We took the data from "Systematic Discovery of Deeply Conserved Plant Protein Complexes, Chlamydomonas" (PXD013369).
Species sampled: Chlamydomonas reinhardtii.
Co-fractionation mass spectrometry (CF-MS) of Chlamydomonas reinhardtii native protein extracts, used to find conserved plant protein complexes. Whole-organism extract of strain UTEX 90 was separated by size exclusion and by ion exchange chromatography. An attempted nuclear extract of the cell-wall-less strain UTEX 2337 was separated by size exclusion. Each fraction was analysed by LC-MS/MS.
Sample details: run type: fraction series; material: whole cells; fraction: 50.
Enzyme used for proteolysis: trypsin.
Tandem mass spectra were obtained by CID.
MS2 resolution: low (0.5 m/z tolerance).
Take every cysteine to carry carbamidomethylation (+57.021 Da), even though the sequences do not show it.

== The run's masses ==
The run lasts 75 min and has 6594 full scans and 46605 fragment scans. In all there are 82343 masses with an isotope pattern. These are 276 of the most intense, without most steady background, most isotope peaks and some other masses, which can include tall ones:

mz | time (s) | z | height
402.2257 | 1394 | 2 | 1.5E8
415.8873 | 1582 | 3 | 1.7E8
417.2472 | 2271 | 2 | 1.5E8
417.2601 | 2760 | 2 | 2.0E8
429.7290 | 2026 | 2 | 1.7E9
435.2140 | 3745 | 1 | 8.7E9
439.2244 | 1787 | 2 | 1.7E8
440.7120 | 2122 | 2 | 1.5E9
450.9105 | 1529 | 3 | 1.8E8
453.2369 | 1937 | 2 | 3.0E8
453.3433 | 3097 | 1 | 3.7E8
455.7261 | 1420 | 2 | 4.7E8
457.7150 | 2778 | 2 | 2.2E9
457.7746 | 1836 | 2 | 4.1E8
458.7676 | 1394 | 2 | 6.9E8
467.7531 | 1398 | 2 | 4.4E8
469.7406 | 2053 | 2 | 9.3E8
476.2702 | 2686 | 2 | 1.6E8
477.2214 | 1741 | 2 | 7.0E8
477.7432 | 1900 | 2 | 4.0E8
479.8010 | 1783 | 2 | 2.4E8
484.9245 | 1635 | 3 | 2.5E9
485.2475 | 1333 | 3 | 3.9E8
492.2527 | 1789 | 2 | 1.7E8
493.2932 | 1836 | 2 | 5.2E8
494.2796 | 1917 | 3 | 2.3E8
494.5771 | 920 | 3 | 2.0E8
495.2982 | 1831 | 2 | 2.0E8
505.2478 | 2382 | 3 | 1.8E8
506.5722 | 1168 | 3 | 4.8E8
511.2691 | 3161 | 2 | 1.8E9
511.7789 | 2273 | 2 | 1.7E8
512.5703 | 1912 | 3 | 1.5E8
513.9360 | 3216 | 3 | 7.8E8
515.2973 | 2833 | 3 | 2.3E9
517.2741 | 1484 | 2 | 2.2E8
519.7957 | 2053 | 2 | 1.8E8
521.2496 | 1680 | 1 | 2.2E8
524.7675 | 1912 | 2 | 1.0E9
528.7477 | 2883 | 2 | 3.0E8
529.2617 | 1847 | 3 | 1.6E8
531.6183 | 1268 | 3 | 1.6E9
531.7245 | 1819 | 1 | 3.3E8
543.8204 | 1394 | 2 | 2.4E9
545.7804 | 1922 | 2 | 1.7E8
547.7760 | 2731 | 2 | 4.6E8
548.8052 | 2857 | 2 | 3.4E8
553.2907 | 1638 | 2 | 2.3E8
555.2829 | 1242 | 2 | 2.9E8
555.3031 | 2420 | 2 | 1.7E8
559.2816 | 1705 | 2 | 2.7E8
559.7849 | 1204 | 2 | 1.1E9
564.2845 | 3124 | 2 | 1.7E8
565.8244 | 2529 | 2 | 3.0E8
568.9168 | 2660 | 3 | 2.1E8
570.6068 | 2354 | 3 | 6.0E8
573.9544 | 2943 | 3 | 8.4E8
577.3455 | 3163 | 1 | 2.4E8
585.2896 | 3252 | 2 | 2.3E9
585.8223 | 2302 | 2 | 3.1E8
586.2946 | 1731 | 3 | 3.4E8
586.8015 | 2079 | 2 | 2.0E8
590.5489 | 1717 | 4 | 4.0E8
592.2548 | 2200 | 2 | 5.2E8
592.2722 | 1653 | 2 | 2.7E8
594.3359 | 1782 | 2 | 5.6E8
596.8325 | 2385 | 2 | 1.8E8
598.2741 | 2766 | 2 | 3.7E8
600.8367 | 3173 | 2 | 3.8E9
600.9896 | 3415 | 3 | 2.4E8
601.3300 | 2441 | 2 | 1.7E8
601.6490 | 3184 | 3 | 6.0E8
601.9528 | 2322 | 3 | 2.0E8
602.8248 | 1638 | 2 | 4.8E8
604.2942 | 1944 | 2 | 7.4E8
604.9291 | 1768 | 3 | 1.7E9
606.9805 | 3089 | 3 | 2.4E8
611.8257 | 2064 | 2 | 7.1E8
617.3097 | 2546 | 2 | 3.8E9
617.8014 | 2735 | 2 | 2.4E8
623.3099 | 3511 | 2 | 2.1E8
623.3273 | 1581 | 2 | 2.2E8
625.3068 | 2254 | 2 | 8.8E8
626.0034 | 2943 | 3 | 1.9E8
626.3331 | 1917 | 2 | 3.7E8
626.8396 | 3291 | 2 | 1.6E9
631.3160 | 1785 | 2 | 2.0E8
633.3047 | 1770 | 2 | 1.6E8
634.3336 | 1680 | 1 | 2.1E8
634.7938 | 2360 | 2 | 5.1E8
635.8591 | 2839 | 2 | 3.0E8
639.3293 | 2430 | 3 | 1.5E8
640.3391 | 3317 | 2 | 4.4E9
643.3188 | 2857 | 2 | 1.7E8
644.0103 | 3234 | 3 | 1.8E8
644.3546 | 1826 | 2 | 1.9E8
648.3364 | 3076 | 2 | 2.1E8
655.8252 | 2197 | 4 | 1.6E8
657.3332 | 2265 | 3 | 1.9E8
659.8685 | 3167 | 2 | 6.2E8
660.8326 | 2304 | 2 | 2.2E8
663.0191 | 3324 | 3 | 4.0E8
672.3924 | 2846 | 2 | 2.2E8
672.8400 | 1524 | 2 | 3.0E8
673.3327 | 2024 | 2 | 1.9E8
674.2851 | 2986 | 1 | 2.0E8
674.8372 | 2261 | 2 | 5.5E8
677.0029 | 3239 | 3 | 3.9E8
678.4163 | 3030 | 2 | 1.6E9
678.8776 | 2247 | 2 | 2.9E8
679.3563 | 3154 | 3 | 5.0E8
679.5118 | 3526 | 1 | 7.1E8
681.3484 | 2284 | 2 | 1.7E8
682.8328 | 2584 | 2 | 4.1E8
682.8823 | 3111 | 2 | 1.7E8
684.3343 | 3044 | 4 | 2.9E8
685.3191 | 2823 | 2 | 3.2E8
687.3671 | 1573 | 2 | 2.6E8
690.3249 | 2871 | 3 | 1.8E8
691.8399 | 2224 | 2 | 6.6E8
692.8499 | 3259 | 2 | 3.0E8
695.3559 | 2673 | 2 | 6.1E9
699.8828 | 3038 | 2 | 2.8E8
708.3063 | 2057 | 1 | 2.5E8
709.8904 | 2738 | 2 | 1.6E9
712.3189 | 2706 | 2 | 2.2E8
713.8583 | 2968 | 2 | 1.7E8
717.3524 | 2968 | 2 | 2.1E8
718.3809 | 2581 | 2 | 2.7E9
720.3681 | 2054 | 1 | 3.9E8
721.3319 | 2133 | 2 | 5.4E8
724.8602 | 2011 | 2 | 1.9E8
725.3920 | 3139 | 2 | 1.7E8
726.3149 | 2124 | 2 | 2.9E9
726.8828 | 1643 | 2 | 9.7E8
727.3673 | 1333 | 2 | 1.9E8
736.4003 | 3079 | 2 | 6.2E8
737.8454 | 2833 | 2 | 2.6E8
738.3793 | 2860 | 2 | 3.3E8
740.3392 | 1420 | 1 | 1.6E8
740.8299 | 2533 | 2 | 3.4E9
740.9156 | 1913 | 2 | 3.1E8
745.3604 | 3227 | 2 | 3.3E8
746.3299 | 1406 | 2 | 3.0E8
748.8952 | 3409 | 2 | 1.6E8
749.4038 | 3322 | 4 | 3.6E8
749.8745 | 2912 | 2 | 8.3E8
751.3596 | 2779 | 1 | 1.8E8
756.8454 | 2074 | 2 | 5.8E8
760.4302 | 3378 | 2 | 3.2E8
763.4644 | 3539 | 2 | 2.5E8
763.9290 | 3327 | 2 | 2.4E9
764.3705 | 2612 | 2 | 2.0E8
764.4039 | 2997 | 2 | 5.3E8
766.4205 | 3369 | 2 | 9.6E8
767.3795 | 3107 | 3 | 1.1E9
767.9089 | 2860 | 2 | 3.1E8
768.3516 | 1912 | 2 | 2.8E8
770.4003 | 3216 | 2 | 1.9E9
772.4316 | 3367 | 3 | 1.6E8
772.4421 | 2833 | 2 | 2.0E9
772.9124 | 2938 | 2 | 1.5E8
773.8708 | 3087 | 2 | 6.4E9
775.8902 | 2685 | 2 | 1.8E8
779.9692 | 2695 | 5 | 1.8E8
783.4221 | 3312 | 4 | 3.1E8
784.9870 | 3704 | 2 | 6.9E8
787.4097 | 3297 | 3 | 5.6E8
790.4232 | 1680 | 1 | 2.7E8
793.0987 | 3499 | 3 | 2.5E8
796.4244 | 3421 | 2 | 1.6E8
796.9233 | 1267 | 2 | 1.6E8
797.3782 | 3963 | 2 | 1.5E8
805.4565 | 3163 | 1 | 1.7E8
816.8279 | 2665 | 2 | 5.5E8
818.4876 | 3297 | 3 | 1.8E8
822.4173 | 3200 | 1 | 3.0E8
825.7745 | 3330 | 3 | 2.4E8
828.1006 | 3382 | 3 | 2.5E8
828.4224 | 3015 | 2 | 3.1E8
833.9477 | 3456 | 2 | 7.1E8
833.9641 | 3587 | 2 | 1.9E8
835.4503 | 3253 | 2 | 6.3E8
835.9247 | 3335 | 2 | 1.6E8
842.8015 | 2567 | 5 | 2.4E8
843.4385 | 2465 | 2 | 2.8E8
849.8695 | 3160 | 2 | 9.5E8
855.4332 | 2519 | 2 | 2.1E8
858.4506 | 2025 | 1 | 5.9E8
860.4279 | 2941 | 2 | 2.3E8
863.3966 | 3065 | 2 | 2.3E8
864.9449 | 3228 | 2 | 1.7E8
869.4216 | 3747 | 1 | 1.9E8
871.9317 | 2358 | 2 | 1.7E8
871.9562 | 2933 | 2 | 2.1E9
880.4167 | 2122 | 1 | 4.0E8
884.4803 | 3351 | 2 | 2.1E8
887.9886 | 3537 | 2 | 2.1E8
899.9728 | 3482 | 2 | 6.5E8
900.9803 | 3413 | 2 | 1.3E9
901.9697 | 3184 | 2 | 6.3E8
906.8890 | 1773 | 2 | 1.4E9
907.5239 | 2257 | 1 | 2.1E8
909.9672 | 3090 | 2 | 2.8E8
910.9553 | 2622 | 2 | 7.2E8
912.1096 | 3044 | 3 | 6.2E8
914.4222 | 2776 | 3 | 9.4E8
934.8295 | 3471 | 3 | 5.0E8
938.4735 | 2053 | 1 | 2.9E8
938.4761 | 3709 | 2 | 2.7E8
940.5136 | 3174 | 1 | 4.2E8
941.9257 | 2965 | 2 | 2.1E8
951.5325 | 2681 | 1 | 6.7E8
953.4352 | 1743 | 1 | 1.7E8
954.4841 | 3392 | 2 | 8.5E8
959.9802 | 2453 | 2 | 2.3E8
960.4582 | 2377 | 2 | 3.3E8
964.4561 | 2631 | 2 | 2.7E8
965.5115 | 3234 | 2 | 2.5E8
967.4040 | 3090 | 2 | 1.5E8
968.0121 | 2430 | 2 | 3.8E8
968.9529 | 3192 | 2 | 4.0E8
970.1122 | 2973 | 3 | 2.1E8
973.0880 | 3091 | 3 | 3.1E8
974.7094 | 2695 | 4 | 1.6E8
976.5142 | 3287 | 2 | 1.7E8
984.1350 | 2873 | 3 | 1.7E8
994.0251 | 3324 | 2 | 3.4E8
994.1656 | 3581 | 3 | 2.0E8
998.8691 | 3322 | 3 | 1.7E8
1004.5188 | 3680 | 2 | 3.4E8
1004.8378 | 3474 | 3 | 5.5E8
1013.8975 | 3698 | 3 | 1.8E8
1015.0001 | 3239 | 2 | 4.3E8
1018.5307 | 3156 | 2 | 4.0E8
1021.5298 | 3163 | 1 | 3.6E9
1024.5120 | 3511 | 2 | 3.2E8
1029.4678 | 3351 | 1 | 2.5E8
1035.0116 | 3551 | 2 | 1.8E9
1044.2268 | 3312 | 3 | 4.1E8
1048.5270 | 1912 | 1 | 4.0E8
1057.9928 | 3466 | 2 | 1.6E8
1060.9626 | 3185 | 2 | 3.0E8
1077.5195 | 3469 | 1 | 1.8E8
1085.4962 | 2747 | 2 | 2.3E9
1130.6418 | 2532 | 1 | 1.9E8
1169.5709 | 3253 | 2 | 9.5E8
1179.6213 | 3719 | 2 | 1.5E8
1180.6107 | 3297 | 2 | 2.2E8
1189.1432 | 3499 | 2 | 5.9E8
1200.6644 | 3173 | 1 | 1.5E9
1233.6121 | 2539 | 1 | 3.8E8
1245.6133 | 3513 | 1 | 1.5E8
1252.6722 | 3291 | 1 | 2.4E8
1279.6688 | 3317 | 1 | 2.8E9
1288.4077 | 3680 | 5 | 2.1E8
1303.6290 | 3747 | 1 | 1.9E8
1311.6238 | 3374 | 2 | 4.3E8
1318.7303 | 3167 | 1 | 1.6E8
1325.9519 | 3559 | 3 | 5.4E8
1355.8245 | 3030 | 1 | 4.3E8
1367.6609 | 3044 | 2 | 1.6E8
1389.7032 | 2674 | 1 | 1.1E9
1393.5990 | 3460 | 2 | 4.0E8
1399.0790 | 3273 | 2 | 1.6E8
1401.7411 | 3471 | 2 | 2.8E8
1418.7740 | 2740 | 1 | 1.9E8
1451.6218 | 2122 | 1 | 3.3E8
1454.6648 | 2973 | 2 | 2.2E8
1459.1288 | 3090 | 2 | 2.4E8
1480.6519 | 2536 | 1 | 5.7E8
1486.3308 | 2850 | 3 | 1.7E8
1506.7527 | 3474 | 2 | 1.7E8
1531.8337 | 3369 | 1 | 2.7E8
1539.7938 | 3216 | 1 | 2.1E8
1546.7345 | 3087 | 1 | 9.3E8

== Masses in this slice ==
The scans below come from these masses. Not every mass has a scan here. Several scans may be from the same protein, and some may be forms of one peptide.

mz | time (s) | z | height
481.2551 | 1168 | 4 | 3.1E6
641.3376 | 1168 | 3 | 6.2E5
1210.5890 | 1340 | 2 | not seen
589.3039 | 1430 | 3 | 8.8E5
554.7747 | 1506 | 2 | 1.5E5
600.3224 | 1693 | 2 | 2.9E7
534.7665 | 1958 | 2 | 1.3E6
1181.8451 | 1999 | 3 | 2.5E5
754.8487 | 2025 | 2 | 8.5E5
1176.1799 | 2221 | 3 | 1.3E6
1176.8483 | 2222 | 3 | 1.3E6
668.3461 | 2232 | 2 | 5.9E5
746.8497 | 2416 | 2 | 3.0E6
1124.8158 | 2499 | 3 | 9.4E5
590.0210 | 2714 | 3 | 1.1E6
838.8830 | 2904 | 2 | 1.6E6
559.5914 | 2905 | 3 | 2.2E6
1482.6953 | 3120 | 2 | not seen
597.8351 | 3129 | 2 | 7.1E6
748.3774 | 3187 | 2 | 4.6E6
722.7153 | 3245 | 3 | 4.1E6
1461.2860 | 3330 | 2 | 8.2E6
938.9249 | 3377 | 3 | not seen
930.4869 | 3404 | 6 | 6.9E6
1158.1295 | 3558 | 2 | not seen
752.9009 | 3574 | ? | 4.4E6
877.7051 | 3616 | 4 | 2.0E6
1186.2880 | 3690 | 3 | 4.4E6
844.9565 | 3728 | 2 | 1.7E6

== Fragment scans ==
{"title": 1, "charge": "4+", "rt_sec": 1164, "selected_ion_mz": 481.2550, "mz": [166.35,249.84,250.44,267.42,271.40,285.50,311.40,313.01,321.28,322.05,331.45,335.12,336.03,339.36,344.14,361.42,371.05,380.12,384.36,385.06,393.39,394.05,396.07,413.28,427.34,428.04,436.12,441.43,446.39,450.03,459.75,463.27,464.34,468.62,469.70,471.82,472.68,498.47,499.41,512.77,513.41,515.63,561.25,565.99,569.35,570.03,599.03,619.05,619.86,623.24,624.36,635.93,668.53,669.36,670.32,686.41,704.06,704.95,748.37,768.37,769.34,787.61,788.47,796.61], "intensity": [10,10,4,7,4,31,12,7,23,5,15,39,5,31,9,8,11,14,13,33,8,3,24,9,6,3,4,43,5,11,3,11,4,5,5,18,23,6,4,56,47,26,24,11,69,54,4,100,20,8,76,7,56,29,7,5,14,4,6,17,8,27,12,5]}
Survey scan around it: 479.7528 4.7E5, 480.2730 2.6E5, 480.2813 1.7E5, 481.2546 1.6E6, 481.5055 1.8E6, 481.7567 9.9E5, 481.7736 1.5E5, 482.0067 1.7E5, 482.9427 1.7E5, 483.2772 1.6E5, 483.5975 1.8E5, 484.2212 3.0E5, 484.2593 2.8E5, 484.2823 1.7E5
Sequence: QLHHAVVLAYGAESDRR
Confidence: high
Assigned peaks:
166.35 → y2 2+
380.12 → y10 3+
393.39 → b7 2+
413.28 → y11 3+
446.39 → y3
450.03 → b8 2+
512.77 → y9 2+
569.35 → y10 2+
619.05 → y11 2+
668.53 → y12 2+
686.41 → b6
704.06 → y13 2+
768.37 → b7-NH3
769.34 → b7-NH3 M+1
787.61 → b15-H2O 2+
796.61 → b15 2+

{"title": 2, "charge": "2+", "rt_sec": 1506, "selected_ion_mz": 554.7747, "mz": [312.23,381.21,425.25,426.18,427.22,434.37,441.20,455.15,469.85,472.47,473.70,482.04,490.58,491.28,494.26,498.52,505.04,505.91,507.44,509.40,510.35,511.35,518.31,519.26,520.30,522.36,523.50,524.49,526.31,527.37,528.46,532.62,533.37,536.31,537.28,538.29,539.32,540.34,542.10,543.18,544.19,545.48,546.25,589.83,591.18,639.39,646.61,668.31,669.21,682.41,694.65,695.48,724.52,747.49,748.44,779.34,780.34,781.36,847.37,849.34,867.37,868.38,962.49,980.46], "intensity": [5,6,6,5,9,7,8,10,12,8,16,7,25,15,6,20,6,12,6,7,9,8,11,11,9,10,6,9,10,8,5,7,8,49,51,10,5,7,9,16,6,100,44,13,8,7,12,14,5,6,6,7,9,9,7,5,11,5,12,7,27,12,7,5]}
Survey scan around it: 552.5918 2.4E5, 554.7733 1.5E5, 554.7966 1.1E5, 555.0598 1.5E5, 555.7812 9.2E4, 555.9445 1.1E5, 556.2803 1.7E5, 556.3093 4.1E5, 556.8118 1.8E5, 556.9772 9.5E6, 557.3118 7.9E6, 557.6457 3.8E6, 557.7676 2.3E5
Sequence: GAISDFHAYK
Confidence: high
Assigned peaks:
381.21 → y3
434.37 → y7 2+
518.31 → y4
526.31 → y9 2+
545.48 → precursor-H2O 2+
591.18 → b6
780.34 → y6
849.34 → y7-H2O
867.37 → y7
868.38 → y7 M+1
980.46 → y8

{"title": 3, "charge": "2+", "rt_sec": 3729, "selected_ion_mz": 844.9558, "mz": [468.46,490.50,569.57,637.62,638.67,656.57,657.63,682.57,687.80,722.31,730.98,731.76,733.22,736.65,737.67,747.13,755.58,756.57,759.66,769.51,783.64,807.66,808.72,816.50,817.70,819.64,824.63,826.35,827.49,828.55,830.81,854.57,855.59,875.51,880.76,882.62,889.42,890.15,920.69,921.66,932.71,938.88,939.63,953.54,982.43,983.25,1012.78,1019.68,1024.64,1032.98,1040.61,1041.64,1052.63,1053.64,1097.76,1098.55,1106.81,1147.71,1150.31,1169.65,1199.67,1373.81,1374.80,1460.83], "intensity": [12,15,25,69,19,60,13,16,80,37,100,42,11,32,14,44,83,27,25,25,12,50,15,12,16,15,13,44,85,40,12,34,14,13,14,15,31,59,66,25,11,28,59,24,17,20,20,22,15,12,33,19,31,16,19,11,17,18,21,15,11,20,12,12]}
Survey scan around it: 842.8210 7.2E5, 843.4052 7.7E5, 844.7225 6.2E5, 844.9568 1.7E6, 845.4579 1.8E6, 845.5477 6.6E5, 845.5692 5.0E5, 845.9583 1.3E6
Sequence: VESPEQVLAVFLAMR
Confidence: high
Assigned peaks:
490.50 → y4
637.62 → y5
638.67 → y5 M+1
687.80 → y12 2+
730.98 → y13 2+
736.65 → y6
737.67 → y6 M+1
769.51 → b7
807.66 → y7
808.72 → y7 M+1
882.62 → b8
920.69 → y8
921.66 → y8 M+1
953.54 → b9
1019.68 → y9
1052.63 → b10
1053.64 → b10 M+1
1147.71 → y10
1199.67 → b11
1373.81 → y12
1374.80 → y12 M+1
1460.83 → y13

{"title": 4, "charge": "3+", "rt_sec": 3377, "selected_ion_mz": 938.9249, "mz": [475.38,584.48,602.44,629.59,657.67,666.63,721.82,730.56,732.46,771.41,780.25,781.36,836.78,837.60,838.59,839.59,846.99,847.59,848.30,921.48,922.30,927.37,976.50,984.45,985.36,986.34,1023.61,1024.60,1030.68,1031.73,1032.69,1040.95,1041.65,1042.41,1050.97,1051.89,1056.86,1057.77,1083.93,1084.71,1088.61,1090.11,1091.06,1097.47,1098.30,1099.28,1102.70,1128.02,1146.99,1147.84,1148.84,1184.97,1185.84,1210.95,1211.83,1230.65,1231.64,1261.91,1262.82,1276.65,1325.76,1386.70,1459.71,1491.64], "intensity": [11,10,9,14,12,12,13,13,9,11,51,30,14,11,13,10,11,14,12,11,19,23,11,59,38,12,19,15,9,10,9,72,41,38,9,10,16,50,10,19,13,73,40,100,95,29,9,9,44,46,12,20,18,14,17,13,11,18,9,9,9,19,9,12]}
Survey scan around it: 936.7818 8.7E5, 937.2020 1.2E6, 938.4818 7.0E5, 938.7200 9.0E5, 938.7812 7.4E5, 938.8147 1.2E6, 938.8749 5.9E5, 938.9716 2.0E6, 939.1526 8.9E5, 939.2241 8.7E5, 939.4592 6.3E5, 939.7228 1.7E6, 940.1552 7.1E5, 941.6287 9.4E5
Sequence: none found

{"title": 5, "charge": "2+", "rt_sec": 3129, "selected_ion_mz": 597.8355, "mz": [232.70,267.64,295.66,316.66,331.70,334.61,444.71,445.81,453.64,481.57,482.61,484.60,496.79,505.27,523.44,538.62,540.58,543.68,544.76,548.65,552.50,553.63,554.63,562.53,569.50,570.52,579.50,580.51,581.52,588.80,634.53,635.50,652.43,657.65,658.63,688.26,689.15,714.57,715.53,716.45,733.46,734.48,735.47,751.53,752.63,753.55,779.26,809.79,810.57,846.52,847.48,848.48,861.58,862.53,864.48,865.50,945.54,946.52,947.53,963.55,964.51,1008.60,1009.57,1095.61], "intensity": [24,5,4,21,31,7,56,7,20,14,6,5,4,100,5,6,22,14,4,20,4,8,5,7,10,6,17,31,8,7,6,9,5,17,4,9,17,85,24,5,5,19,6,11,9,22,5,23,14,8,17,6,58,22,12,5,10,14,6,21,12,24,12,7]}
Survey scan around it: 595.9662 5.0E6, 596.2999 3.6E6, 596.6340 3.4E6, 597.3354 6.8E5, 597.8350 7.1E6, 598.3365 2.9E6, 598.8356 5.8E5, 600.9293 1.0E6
Sequence: VSFFGNVLVGR
Confidence: high
Assigned peaks:
331.70 → y3
444.71 → y4
445.81 → y4 M+1
481.57 → b4
482.61 → b4 M+1
505.27 → y9 2+
538.62 → b5
543.68 → y5
544.76 → y5 M+1
548.65 → y10 2+
634.53 → b6-H2O
635.50 → b6-NH3
652.43 → b6
657.65 → y6
658.63 → y6 M+1
714.57 → y7
715.53 → y7 M+1
733.46 → b7-H2O
734.48 → b7-NH3
735.47 → b7-NH3 M+1
751.53 → b7
846.52 → b8-H2O
861.58 → y8
862.53 → y8 M+1
864.48 → b8
865.50 → b8 M+1
963.55 → b9
964.51 → b9 M+1
1008.60 → y9
1009.57 → y9 M+1

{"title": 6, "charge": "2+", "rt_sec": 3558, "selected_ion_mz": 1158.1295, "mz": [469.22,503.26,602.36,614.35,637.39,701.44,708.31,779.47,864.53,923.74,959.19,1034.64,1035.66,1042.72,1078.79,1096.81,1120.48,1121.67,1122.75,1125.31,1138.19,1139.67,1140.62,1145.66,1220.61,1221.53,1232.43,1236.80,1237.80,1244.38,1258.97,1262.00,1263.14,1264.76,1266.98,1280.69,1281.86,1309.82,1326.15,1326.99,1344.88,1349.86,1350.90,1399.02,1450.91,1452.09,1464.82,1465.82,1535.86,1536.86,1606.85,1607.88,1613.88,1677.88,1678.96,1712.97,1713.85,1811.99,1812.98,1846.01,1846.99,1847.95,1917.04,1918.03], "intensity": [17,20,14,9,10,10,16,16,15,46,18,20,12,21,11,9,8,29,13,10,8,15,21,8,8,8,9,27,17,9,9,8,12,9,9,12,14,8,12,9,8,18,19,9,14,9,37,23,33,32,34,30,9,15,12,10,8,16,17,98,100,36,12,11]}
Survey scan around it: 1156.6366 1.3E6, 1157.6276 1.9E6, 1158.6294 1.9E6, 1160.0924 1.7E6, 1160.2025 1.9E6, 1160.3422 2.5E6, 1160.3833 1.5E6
Sequence: ALAAAAPAAAADLDSGLYVVGWLK with an M+1 precursor
Confidence: high
Assigned peaks:
469.22 → b6
503.26 → y4
602.36 → y5
637.39 → b8
701.44 → y6
708.31 → b9
779.47 → b10
864.53 → y7
923.74 → y18 2+
959.19 → y19 2+
1034.64 → y9
1035.66 → y9 M+1
1121.67 → y10
1122.75 → y10 M+1
1236.80 → y11
1237.80 → y11 M+1
1280.69 → b15
1349.86 → y12
1450.91 → b17
1452.09 → b17 M+1
1464.82 → y13
1465.82 → y13 M+1
1535.86 → y14
1536.86 → y14 M+1
1606.85 → y15
1607.88 → y15 M+1
1613.88 → b18
1677.88 → y16
1678.96 → y16 M+1
1712.97 → b19
1713.85 → b19 M+1
1811.99 → b20
1812.98 → b20 M+1
1846.01 → y18
1846.99 → y18 M+1
1917.04 → y19
1918.03 → y19 M+1

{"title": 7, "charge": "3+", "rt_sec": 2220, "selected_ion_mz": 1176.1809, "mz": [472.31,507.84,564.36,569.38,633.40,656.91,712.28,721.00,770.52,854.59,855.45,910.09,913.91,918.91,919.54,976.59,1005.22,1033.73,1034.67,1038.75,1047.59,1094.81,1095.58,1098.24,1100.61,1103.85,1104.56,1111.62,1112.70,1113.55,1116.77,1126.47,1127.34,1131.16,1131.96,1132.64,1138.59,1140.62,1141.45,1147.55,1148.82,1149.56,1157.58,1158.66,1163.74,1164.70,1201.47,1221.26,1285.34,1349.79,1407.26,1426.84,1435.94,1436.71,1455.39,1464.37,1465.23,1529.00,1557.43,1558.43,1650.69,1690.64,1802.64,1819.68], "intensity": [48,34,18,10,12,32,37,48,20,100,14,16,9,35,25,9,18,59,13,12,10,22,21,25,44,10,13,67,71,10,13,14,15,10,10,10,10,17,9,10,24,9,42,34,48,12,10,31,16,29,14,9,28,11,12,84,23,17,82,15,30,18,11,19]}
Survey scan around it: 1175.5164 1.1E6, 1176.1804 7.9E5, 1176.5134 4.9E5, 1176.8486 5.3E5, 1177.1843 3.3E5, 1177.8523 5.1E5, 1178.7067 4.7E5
Sequence: LNGEGEGGDEQDMEGGDEPAVQGQLAPEEQERR
Confidence: high
Assigned peaks:
472.31 → y7 2+
507.84 → y8 2+
564.36 → y9 2+
656.91 → y11 2+
721.00 → y12 2+
854.59 → y15 2+
910.09 → y16-H2O 2+ or b18 2+
918.91 → y16 2+
976.59 → y17 2+ or y27 3+
1005.22 → y18 2+
1033.73 → y19 2+
1038.75 → y29 3+
1098.24 → y20 2+
1100.61 → y31 3+
1127.34 → y9 or b23-H2O 2+
1138.59 → y32 3+
1163.74 → y21 2+
1201.47 → b12
1221.26 → y22 2+
1285.34 → y23 2+
1349.79 → y24 2+
1407.26 → y25 2+
1426.84 → y26-H2O 2+
1435.94 → y26 2+
1464.37 → y27 2+
1529.00 → y28 2+
1557.43 → y29 2+
1650.69 → y31 2+
1690.64 → b17
1819.68 → b18

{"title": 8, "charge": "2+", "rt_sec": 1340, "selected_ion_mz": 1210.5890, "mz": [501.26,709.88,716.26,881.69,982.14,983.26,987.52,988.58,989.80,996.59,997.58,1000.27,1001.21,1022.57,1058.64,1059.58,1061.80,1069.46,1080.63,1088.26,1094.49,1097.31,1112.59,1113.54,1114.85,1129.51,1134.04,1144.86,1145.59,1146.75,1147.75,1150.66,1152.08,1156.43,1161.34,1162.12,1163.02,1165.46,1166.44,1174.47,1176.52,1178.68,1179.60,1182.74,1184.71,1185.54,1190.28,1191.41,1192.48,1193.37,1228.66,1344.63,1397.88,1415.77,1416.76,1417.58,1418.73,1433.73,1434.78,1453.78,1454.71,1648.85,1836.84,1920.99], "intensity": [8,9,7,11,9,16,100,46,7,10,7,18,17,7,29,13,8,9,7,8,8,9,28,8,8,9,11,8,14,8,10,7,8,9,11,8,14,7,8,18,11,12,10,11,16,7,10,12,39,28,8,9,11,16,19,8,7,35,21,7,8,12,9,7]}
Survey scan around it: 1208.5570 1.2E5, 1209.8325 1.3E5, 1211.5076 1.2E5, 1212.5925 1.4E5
Sequence: ILASAGASTSGSSNSAAPSSSQPASAR
Confidence: fairly high
Assigned peaks:
501.26 → y5
716.26 → y7
983.26 → y22 2+
987.52 → y10
988.58 → y10 M+1
1058.64 → y11
1059.58 → y11 M+1
1112.59 → y12-NH3
1113.54 → y12-NH3 M+1
1129.51 → y12
1344.63 → b16-H2O
1415.77 → b17-H2O
1416.76 → b17-NH3
1433.73 → b17
1434.78 → b17 M+1
1648.85 → y18
1836.84 → y20

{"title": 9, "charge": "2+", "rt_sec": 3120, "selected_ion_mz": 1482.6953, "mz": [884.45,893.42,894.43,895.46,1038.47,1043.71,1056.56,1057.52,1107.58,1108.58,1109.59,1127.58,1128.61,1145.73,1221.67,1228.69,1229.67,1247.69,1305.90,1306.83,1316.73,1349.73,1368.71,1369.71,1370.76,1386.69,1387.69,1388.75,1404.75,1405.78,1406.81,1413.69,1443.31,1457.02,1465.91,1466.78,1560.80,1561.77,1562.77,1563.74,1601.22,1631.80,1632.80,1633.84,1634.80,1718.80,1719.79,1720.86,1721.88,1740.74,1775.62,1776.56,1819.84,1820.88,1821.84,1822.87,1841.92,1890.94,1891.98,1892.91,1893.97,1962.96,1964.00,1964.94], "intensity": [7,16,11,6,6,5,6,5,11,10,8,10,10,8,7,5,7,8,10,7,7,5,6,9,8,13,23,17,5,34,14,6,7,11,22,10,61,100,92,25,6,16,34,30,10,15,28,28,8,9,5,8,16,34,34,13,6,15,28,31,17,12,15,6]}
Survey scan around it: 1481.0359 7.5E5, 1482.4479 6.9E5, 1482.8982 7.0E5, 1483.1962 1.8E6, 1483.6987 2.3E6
Sequence: ELLTECGVTAATSAPDQLDVSAADAAEMK
Confidence: fairly high
Assigned peaks:
884.45 → b8-H2O
893.42 → y9
894.43 → y9 M+1
1056.56 → b10-H2O
1107.58 → y11
1127.58 → b11-H2O
1145.73 → b11
1228.69 → b12-H2O
1386.69 → b14-H2O
1404.75 → b14
1560.80 → y15
1631.80 → y16
1718.80 → y17
1819.84 → y18
1890.94 → y19

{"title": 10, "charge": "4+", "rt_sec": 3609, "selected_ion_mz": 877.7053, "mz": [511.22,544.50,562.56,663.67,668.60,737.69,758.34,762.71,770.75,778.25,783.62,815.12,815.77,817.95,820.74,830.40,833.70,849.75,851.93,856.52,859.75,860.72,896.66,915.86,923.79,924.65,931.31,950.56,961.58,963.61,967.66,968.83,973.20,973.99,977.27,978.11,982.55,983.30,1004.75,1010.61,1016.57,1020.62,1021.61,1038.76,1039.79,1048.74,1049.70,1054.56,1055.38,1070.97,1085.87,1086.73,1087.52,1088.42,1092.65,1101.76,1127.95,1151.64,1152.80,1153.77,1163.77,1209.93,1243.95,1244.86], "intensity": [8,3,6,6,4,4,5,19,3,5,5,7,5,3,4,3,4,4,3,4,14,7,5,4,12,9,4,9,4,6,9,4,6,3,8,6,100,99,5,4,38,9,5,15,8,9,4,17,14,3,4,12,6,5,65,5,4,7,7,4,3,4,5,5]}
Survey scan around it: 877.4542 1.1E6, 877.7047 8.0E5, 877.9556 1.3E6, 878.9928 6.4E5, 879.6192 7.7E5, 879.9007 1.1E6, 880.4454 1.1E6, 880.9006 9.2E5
Sequence: not identified

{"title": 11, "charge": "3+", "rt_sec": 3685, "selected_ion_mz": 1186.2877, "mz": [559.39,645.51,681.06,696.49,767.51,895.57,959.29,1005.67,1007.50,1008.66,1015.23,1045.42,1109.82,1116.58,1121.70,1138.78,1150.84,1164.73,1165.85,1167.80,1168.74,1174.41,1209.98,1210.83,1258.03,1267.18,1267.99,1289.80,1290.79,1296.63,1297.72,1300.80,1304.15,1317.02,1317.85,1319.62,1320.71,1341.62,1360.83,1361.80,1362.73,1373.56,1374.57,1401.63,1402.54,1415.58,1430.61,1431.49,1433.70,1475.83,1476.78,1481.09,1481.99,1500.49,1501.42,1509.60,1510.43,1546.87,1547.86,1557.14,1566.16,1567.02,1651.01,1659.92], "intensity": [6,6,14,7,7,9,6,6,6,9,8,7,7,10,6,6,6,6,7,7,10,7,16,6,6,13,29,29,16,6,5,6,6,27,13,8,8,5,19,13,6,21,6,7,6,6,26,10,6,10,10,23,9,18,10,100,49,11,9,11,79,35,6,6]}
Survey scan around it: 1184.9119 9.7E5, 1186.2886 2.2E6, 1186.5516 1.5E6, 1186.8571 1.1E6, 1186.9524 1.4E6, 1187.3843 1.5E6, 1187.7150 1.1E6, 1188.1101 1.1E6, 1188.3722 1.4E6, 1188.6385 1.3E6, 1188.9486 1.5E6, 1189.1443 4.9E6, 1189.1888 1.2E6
Sequence: GPTGIIGTNLVDAEETAGSLLADAPALLQAHGAAAGGR with an M+1 precursor
Confidence: fairly high
Could also be: GPTGIIGTN(+0.98)LVDAEETAGSLLADAPALLQAHGAAAGGR [very low]
The 1 Da shift has two readings: isotope or deamidation.
Assigned peaks under the best match:
559.39 → y7
645.51 → y14 2+
681.06 → y15 2+
696.49 → y8
767.51 → y9
895.57 → y10
959.29 → y21 2+
1008.66 → y11
1045.42 → y23 2+
1109.82 → y24 2+
1138.78 → b12
1209.98 → y26 2+
1267.18 → y27 2+
1289.80 → y14
1290.79 → y14 M+1
1317.02 → y28 2+
1320.71 → b14-H2O
1360.83 → y15
1361.80 → y15 M+1
1373.56 → y29 2+
1430.61 → y30 2+ or b30 2+
1475.83 → y16
1476.78 → y16 M+1
1481.09 → y31 2+
1500.49 → y32-H2O 2+
1509.60 → y32 2+
1546.87 → y17
1547.86 → y17 M+1
1566.16 → y33 2+
1651.01 → y35 2+
1659.92 → y18

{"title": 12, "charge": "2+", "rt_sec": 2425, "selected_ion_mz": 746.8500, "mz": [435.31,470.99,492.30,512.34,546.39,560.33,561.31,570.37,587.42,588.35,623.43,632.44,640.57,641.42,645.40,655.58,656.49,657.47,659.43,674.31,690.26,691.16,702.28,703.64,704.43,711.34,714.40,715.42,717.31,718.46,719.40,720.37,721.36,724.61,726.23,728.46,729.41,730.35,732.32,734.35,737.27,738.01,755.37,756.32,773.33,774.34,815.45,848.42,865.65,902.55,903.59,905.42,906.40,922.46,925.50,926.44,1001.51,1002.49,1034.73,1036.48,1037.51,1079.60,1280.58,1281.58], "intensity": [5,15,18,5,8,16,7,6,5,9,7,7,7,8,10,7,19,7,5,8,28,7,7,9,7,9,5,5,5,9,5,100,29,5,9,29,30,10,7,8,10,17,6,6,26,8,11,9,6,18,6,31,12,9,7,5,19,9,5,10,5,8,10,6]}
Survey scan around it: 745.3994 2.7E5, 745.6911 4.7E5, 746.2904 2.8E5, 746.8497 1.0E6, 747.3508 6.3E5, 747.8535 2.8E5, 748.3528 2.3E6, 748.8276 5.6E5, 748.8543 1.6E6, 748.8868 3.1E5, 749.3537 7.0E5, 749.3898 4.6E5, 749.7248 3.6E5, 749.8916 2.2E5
Sequence: LVDEMGQPMGPYR
Confidence: high
Assigned peaks:
435.31 → y3
492.30 → y4
560.33 → a5
570.37 → b5-H2O
588.35 → b5
623.43 → y5
645.40 → b6
690.26 → y12 2+
720.37 → y6
721.36 → y6 M+1
738.01 → precursor-H2O 2+
755.37 → b7-H2O
756.32 → b7-NH3
773.33 → b7
774.34 → b7 M+1
848.42 → y7
905.42 → y8
906.40 → y8 M+1
1001.51 → b9
1002.49 → b9 M+1
1036.48 → y9
1037.51 → y9 M+1
1280.58 → y11
1281.58 → y11 M+1

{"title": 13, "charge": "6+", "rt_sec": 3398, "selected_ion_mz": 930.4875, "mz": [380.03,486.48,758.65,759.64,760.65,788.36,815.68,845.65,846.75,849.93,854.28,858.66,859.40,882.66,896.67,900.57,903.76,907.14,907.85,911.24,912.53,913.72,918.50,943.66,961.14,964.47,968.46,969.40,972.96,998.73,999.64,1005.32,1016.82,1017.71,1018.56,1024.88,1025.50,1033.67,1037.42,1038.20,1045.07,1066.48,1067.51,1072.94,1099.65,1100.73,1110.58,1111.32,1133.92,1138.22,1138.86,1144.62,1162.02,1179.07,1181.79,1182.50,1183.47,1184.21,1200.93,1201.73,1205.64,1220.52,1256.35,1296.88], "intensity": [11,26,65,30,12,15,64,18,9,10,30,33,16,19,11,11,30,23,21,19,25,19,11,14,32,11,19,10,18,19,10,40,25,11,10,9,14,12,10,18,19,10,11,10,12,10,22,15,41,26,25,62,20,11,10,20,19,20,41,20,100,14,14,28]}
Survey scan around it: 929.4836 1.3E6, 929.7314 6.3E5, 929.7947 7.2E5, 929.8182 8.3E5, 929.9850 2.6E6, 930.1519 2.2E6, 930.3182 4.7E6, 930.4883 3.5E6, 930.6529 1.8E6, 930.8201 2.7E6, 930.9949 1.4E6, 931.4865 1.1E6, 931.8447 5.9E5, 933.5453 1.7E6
Sequence: none found

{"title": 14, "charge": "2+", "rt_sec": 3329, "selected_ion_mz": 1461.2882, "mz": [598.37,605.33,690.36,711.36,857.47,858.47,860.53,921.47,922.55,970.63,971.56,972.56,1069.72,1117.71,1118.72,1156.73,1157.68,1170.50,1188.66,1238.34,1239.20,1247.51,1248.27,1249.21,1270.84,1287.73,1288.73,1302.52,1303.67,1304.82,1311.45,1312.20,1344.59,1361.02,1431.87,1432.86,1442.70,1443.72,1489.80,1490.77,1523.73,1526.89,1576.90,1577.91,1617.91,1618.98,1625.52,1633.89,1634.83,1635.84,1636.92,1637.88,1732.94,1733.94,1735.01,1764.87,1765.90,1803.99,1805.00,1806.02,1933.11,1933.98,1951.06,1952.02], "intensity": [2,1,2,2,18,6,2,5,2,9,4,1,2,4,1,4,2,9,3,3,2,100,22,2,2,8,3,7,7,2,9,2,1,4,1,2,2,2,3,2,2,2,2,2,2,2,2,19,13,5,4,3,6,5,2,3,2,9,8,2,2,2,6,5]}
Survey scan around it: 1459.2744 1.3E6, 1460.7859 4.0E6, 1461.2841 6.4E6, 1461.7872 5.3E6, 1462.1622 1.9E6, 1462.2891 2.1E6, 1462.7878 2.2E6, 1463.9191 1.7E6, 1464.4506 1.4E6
Sequence: TVVQPGPGGGAPVAVGSGEFSVLPCQLVLK with an M+1 precursor
Confidence: high
Assigned peaks:
857.47 → y7
858.47 → y7 M+1
921.47 → b11
922.55 → b11 M+1
970.63 → y8
971.56 → y8 M+1
1117.71 → b13
1118.72 → b13 M+1
1156.73 → y10
1157.68 → y10 M+1
1170.50 → y24 2+ or b14-H2O
1188.66 → b14
1238.34 → y26-H2O 2+
1247.51 → y26 2+
1287.73 → b15
1288.73 → b15 M+1
1303.67 → y11
1304.82 → y11 M+1
1311.45 → y27 2+
1361.02 → y28 2+
1432.86 → y12
1489.80 → y13
1490.77 → y13 M+1
1576.90 → y14
1577.91 → y14 M+1
1633.89 → y15
1634.83 → y15 M+1
1732.94 → y16
1733.94 → y16 M+1
1764.87 → b20
1765.90 → b20 M+1
1803.99 → y17
1805.00 → y17 M+1
1933.11 → b22-H2O
1951.06 → b22
1952.02 → b22 M+1

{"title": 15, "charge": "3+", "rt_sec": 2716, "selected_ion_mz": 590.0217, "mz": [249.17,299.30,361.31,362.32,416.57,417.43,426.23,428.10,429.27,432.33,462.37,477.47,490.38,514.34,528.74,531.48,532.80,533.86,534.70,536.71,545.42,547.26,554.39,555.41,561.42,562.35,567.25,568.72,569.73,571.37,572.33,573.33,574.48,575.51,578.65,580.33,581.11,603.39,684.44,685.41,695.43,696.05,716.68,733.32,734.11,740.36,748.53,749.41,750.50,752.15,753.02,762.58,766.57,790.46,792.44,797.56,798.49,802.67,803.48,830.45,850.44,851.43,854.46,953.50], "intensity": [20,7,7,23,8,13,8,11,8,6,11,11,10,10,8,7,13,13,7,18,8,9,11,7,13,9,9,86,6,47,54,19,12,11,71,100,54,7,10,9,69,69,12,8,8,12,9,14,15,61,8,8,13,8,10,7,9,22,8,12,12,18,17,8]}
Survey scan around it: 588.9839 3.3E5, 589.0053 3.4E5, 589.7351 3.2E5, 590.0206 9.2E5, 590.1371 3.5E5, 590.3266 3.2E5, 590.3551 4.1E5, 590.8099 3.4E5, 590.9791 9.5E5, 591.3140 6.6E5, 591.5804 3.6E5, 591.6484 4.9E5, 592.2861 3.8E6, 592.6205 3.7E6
Sequence: QHLPIILVNHLTLEK
Confidence: fairly high
Assigned peaks:
249.17 → b2-NH3
361.31 → b3-H2O
428.10 → y7 2+
477.47 → y8 2+
490.38 → y4
571.37 → b5-H2O
572.33 → b5-NH3
573.33 → b5-NH3 M+1
603.39 → y5
684.44 → b6-H2O
695.43 → y12 2+
740.36 → y6
752.15 → y13 2+
797.56 → b7-H2O
802.67 → b14-H2O 2+
854.46 → y7
953.50 → y8

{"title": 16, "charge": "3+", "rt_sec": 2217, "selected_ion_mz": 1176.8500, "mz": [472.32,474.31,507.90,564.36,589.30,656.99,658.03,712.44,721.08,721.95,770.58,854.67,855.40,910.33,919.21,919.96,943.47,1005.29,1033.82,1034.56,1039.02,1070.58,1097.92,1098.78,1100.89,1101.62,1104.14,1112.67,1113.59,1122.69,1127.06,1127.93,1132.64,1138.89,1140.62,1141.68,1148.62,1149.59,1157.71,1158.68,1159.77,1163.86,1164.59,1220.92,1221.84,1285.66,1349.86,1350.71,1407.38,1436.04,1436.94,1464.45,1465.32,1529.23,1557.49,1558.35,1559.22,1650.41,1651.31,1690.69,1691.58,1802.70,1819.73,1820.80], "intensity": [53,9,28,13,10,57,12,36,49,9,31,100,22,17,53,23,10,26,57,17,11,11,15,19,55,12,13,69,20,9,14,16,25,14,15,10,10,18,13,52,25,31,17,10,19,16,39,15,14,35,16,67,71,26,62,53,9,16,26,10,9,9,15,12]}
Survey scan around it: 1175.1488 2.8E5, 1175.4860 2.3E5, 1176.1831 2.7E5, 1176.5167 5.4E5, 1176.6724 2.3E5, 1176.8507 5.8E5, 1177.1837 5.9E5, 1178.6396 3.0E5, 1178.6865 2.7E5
Sequence: LNGEGEGGDEQDMEGGDEPAVQGQ(+0.98)LAPEEQERR with an M+1 precursor
Confidence: very low
Could also be: LNGEGEGGDEQDMEGGDEPAVQGQLAPEEQERR with an M+2 precursor [very low]; LNGEGEGGDEQDMEGGDEPAVQ(+0.98)GQLAPEEQERR with an M+1 precursor [very low]; LNGEGEGGDEQ(+0.98)DMEGGDEPAVQGQLAPEEQERR with an M+1 precursor [very low]
The 1 Da shift has two readings: isotope or deamidation.
Assigned peaks under the best match:
472.32 → y7 2+
507.90 → y8 2+
564.36 → y9 2+
910.33 → b18 2+
919.21 → y16 2+
943.47 → y7
1005.29 → y18 2+
1033.82 → y19 2+
1039.02 → y29 3+
1098.78 → y20 2+
1100.89 → y31 3+
1138.89 → y32 3+
1163.86 → y21 2+
1221.84 → y22 2+
1285.66 → y23 2+
1349.86 → y24 2+
1436.04 → y26 2+
1464.45 → y27 2+
1529.23 → y28 2+
1557.49 → y29 2+
1690.69 → b17
1691.58 → b17 M+1
1819.73 → b18
1820.80 → b18 M+1

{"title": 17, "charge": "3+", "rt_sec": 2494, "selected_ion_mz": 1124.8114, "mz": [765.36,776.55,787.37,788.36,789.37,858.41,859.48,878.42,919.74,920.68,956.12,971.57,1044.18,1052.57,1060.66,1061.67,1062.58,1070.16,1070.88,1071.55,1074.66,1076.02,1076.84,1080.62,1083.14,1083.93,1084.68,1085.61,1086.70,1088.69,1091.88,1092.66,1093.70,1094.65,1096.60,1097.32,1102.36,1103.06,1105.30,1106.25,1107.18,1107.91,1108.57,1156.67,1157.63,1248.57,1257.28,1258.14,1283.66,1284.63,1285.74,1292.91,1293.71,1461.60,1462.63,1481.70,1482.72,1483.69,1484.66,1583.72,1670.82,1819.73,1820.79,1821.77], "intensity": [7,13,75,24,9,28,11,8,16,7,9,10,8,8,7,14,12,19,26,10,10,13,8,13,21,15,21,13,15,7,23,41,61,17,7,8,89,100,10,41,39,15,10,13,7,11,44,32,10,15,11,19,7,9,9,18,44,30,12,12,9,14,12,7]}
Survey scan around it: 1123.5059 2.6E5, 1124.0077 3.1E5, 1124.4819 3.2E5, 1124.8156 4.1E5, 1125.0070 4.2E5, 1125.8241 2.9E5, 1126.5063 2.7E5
Sequence: LN(+0.98)GEGEGGDEQDMEGGDEPAVQGQLAPEEQER with an M+1 precursor
Confidence: low
Could also be: LNGEGEGGDEQDMEGGDEPAVQGQLAPEEQER with an M+2 precursor [very low]
The 1 Da shift has two readings: isotope or deamidation.
Assigned peaks under the best match:
776.55 → y14 2+
787.37 → y6
788.36 → y6 M+1
858.41 → y7
859.48 → y7 M+1
971.57 → y8
1108.57 → b22 2+
1156.67 → y10
1157.63 → y10 M+1
1248.57 → b25-H2O 2+
1257.28 → b25 2+
1284.63 → y11
1285.74 → y11 M+1
1292.91 → b26 2+
1461.60 → b29-H2O 2+

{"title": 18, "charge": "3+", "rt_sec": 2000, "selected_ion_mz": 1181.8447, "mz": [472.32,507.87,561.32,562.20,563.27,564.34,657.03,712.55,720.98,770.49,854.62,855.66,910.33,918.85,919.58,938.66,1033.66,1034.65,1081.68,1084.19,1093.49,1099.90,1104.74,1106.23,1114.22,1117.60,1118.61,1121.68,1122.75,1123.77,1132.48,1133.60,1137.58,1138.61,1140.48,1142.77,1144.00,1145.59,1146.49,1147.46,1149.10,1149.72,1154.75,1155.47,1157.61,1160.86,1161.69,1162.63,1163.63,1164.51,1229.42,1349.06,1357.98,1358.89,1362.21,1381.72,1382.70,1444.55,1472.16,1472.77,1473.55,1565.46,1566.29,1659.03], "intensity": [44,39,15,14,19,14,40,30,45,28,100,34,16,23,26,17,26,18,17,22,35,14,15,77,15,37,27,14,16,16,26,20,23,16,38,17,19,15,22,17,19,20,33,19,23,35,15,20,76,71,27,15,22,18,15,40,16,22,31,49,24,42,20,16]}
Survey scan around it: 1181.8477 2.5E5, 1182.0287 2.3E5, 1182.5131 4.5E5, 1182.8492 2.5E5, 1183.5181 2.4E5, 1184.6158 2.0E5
Sequence: LNGEGEGGDEQDM(+15.99)EGGDEPAVQGQLAPEEQERR with an M+1 precursor
Confidence: low
Could also be: LN(+0.98)GEGEGGDEQDM(+15.99)EGGDEPAVQGQLAPEEQERR [very low]; LNGEGEGGDEQ(+0.98)DM(+15.99)EGGDEPAVQGQLAPEEQERR [very low]
The 1 Da shift has two readings: isotope or deamidation.
Assigned peaks under the best match:
472.32 → y7 2+
507.87 → y8 2+
657.03 → y11 2+ or b7
720.98 → y12 2+
770.49 → y13 2+
854.62 → y15 2+
1033.66 → y19 2+
1106.23 → y31 3+
1162.63 → y21-H2O 2+
1229.42 → y22 2+
1357.98 → y24 2+
1472.16 → y27 2+
1565.46 → y29 2+

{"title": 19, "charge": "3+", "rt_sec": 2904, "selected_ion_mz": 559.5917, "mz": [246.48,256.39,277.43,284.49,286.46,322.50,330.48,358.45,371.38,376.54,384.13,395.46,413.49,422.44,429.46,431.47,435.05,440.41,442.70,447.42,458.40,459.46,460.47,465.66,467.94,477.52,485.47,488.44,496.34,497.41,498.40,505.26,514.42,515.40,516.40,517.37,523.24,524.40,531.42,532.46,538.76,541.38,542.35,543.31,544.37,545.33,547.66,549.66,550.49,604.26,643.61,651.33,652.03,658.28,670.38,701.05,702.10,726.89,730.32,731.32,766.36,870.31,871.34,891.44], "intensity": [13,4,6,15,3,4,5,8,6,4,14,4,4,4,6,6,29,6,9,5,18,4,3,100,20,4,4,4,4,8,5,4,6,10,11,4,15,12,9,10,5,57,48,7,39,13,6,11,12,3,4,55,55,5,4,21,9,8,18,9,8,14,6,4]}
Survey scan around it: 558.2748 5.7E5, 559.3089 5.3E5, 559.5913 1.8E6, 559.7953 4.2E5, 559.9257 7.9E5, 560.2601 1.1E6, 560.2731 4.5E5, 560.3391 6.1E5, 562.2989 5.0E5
Sequence: EFVWWYNGHPDAR
Confidence: high
Assigned peaks:
246.48 → y2
277.43 → b2
358.45 → b3-H2O
384.13 → y7 2+
440.41 → y4-H2O
458.40 → y4
459.46 → y4 M+1
465.66 → y8 2+
467.94 → y11 3+
544.37 → b4-H2O
545.33 → b4-H2O M+1
651.33 → y10 2+
701.05 → y11 2+

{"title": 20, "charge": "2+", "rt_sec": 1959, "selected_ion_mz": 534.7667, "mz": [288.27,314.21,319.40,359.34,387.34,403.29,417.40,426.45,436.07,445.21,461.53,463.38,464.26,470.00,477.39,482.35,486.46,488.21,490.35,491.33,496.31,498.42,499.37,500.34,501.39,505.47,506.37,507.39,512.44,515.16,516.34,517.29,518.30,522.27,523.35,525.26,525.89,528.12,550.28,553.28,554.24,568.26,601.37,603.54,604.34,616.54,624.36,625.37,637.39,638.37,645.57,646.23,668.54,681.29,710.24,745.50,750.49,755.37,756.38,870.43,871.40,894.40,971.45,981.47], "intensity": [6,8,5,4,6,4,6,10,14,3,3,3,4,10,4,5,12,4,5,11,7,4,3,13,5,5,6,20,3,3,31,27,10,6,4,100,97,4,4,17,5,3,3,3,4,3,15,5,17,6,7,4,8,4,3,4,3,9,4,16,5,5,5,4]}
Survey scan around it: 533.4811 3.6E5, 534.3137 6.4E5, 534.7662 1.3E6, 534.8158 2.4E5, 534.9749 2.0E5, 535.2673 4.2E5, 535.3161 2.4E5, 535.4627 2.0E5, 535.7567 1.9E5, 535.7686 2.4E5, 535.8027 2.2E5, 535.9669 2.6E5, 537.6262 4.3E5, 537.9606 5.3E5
Sequence: PTDMAGHALR
Confidence: high
Assigned peaks:
288.27 → y2
314.21 → b3
359.34 → y3
436.07 → y8 2+
445.21 → b4
486.46 → y9 2+
488.21 → a5
496.31 → y4
516.34 → b5
525.26 → precursor-H2O 2+
553.28 → y5
554.24 → y5 M+1
624.36 → y6
625.37 → y6 M+1
710.24 → b7
755.37 → y7
756.38 → y7 M+1
870.43 → y8
871.40 → y8 M+1
894.40 → b9
971.45 → y9

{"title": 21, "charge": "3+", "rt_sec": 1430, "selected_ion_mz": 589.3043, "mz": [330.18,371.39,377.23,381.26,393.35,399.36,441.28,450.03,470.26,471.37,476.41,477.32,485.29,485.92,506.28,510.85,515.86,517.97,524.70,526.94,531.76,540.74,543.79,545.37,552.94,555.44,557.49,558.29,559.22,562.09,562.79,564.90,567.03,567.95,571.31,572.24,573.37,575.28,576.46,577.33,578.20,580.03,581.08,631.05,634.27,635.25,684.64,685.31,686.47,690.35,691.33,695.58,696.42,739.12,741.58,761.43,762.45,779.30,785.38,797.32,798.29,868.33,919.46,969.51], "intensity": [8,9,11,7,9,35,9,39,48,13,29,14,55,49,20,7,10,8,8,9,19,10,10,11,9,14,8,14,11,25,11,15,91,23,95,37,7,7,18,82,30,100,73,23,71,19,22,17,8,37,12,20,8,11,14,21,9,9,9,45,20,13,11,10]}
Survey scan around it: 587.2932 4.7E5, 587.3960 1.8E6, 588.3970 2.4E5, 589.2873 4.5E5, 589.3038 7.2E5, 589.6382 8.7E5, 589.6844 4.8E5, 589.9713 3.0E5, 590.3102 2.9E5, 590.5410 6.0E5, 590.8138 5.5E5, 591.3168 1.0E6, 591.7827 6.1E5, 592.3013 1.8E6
Sequence: QLHHAVVLAYGAESDR
Confidence: high
Assigned peaks:
377.23 → y3
393.35 → b7 2+
399.36 → y7 2+
450.03 → b8 2+
485.29 → b9 2+
506.28 → y4
567.03 → b10 2+
577.33 → y5
578.20 → y5 M+1
631.05 → b12 2+
634.27 → y6
635.25 → y6 M+1
695.58 → b13 2+
739.12 → b14 2+
785.38 → b7
797.32 → y7
798.29 → y7 M+1
868.33 → y8
969.51 → b9

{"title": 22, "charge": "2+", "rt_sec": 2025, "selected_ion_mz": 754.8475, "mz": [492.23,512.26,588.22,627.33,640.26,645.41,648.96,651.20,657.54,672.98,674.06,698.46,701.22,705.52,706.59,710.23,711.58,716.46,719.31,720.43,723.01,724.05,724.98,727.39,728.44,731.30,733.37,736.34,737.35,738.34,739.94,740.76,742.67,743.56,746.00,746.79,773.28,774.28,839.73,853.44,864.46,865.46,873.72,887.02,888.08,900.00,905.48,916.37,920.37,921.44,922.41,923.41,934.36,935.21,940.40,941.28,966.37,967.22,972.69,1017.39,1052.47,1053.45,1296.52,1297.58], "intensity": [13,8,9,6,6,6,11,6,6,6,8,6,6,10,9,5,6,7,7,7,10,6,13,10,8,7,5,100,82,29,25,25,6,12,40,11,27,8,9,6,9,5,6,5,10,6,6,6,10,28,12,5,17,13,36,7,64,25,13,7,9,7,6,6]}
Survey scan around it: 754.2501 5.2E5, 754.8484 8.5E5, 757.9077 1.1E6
Against scan 12, this peptide measures about 15.99 Da heavier. The peaks in common include that scan's b5, b6, b7 and y4. Shifted by that mass: scan 12's b9 to 1017.39, y6 to 736.34, y7 to 864.46, y8 to 921.44, y9 to 1052.47.
Sequence: LVDEMGQPM(+15.99)GPYR
Confidence: high
Assigned peaks:
492.23 → y4
588.22 → b5
627.33 → b6-H2O
645.41 → b6
648.96 → y11 2+
698.46 → y12 2+
719.31 → y6-NH3
736.34 → y6
746.00 → precursor-H2O 2+
773.28 → b7
774.28 → b7 M+1
853.44 → b8-NH3
864.46 → y7
865.46 → y7 M+1
921.44 → y8
922.41 → y8 M+1
1017.39 → b9
1052.47 → y9
1053.45 → y9 M+1
1296.52 → y11
1297.58 → y11 M+1

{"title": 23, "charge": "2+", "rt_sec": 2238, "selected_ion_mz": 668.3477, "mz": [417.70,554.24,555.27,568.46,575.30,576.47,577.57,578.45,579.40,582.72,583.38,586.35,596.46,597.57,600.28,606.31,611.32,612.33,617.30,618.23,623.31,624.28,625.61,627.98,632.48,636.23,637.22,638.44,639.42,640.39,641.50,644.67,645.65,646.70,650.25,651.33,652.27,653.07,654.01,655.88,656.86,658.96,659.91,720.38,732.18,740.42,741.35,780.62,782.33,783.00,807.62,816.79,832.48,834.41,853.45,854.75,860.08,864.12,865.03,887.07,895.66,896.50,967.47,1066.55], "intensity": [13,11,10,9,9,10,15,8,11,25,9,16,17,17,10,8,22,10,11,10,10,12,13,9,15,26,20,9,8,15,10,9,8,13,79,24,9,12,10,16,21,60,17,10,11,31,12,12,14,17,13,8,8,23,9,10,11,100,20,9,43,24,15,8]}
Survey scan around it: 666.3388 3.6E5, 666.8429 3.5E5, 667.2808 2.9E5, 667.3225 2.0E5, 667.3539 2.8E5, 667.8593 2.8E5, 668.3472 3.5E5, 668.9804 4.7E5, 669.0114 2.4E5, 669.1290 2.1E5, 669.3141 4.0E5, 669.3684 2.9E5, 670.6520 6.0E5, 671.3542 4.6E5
Sequence: VAVVNIGESEYR
Confidence: high
Assigned peaks:
554.24 → y4
579.40 → b6-NH3
596.46 → b6
658.96 → precursor-H2O 2+
740.42 → y6
741.35 → y6 M+1
853.45 → y7
967.47 → y8
1066.55 → y9

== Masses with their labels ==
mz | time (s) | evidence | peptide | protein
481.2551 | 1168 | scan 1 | QLHHAVVLAYGAESDRR | NADPH:adrenodoxin oxidoreductase, mitochondrial (A0A2K3CZ17)
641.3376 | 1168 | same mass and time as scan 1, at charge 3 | QLHHAVVLAYGAESDRR | NADPH:adrenodoxin oxidoreductase, mitochondrial (A0A2K3CZ17)
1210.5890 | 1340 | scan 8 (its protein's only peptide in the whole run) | ILASAGASTSGSSNSAAPSSSQPASAR | Uncharacterized protein (A0A2K3DX66) (rests on one peptide)
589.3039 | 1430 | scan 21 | QLHHAVVLAYGAESDR | NADPH:adrenodoxin oxidoreductase, mitochondrial (A0A2K3CZ17)
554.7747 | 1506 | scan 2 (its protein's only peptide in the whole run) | GAISDFHAYK | Uncharacterized protein (A8J3B6) (rests on one peptide)
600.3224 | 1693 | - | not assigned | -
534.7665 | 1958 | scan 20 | PTDMAGHALR | NADPH:adrenodoxin oxidoreductase, mitochondrial (A0A2K3CZ17)
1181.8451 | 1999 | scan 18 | LNGEGEGGDEQDM(+15.99)EGGDEPAVQGQLAPEEQERR with an M+1 precursor (uncertain) | PPM-type phosphatase domain-containing protein (A8HQG8)
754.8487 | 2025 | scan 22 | LVDEMGQPM(+15.99)GPYR | PPM-type phosphatase domain-containing protein (A8HQG8)
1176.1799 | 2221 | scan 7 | LNGEGEGGDEQDMEGGDEPAVQGQLAPEEQERR | PPM-type phosphatase domain-containing protein (A8HQG8)
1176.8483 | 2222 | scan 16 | LNGEGEGGDEQDMEGGDEPAVQGQ(+0.98)LAPEEQERR with an M+1 precursor (uncertain) | PPM-type phosphatase domain-containing protein (A8HQG8)
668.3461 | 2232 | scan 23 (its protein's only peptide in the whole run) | VAVVNIGESEYR | Protein FAM91A1 (A0A2K3DBM9) (rests on one peptide)
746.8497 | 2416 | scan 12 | LVDEMGQPMGPYR | PPM-type phosphatase domain-containing protein (A8HQG8)
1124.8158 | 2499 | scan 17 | LN(+0.98)GEGEGGDEQDMEGGDEPAVQGQLAPEEQER with an M+1 precursor (uncertain) | PPM-type phosphatase domain-containing protein (A8HQG8), if the peptide is right
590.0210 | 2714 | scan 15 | QHLPIILVNHLTLEK | PPM-type phosphatase domain-containing protein (A8HQG8)
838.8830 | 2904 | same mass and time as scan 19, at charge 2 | EFVWWYNGHPDAR | NADPH:adrenodoxin oxidoreductase, mitochondrial (A0A2K3CZ17)
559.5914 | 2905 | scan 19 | EFVWWYNGHPDAR | NADPH:adrenodoxin oxidoreductase, mitochondrial (A0A2K3CZ17)
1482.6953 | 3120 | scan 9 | ELLTECGVTAATSAPDQLDVSAADAAEMK | NADPH:adrenodoxin oxidoreductase, mitochondrial (A0A2K3CZ17)
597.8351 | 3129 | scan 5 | VSFFGNVLVGR | NADPH:adrenodoxin oxidoreductase, mitochondrial (A0A2K3CZ17)
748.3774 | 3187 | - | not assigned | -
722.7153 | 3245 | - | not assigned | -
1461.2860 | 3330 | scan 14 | TVVQPGPGGGAPVAVGSGEFSVLPCQLVLK with an M+1 precursor | NADPH:adrenodoxin oxidoreductase, mitochondrial (A0A2K3CZ17)
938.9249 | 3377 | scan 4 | not assigned | -
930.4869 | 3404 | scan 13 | not assigned | -
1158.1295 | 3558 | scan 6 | ALAAAAPAAAADLDSGLYVVGWLK with an M+1 precursor | NADPH:adrenodoxin oxidoreductase, mitochondrial (A0A2K3CZ17)
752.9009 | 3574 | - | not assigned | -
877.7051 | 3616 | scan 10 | not assigned | -
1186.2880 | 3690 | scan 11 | GPTGIIGTNLVDAEETAGSLLADAPALLQAHGAAAGGR with an M+1 precursor | NADPH:adrenodoxin oxidoreductase, mitochondrial (A0A2K3CZ17)
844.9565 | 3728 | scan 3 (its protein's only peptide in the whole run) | VESPEQVLAVFLAMR | Uncharacterized protein (A8IKA6) (rests on one peptide)

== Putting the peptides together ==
- Scans 1, 5, 6, 9, 11, 14, 19, 20 and 21: 9 peptides of NADPH:adrenodoxin oxidoreductase, mitochondrial (CHLRE_13g562550v5, A0A2K3CZ17). These scans cover residues 117-127, 136-152, 168-180, 217-226, 257-285, 353-382, 419-442 and 444-481 of its 537 residues.
- Scans 7, 12, 15, 16, 18 and 22: 3 peptides of PPM-type phosphatase domain-containing protein (CHLRE_01g030200v5, A8HQG8). These scans cover residues 109-141, 200-214 and 305-317 of its 424 residues. Scan 17 may belong here too.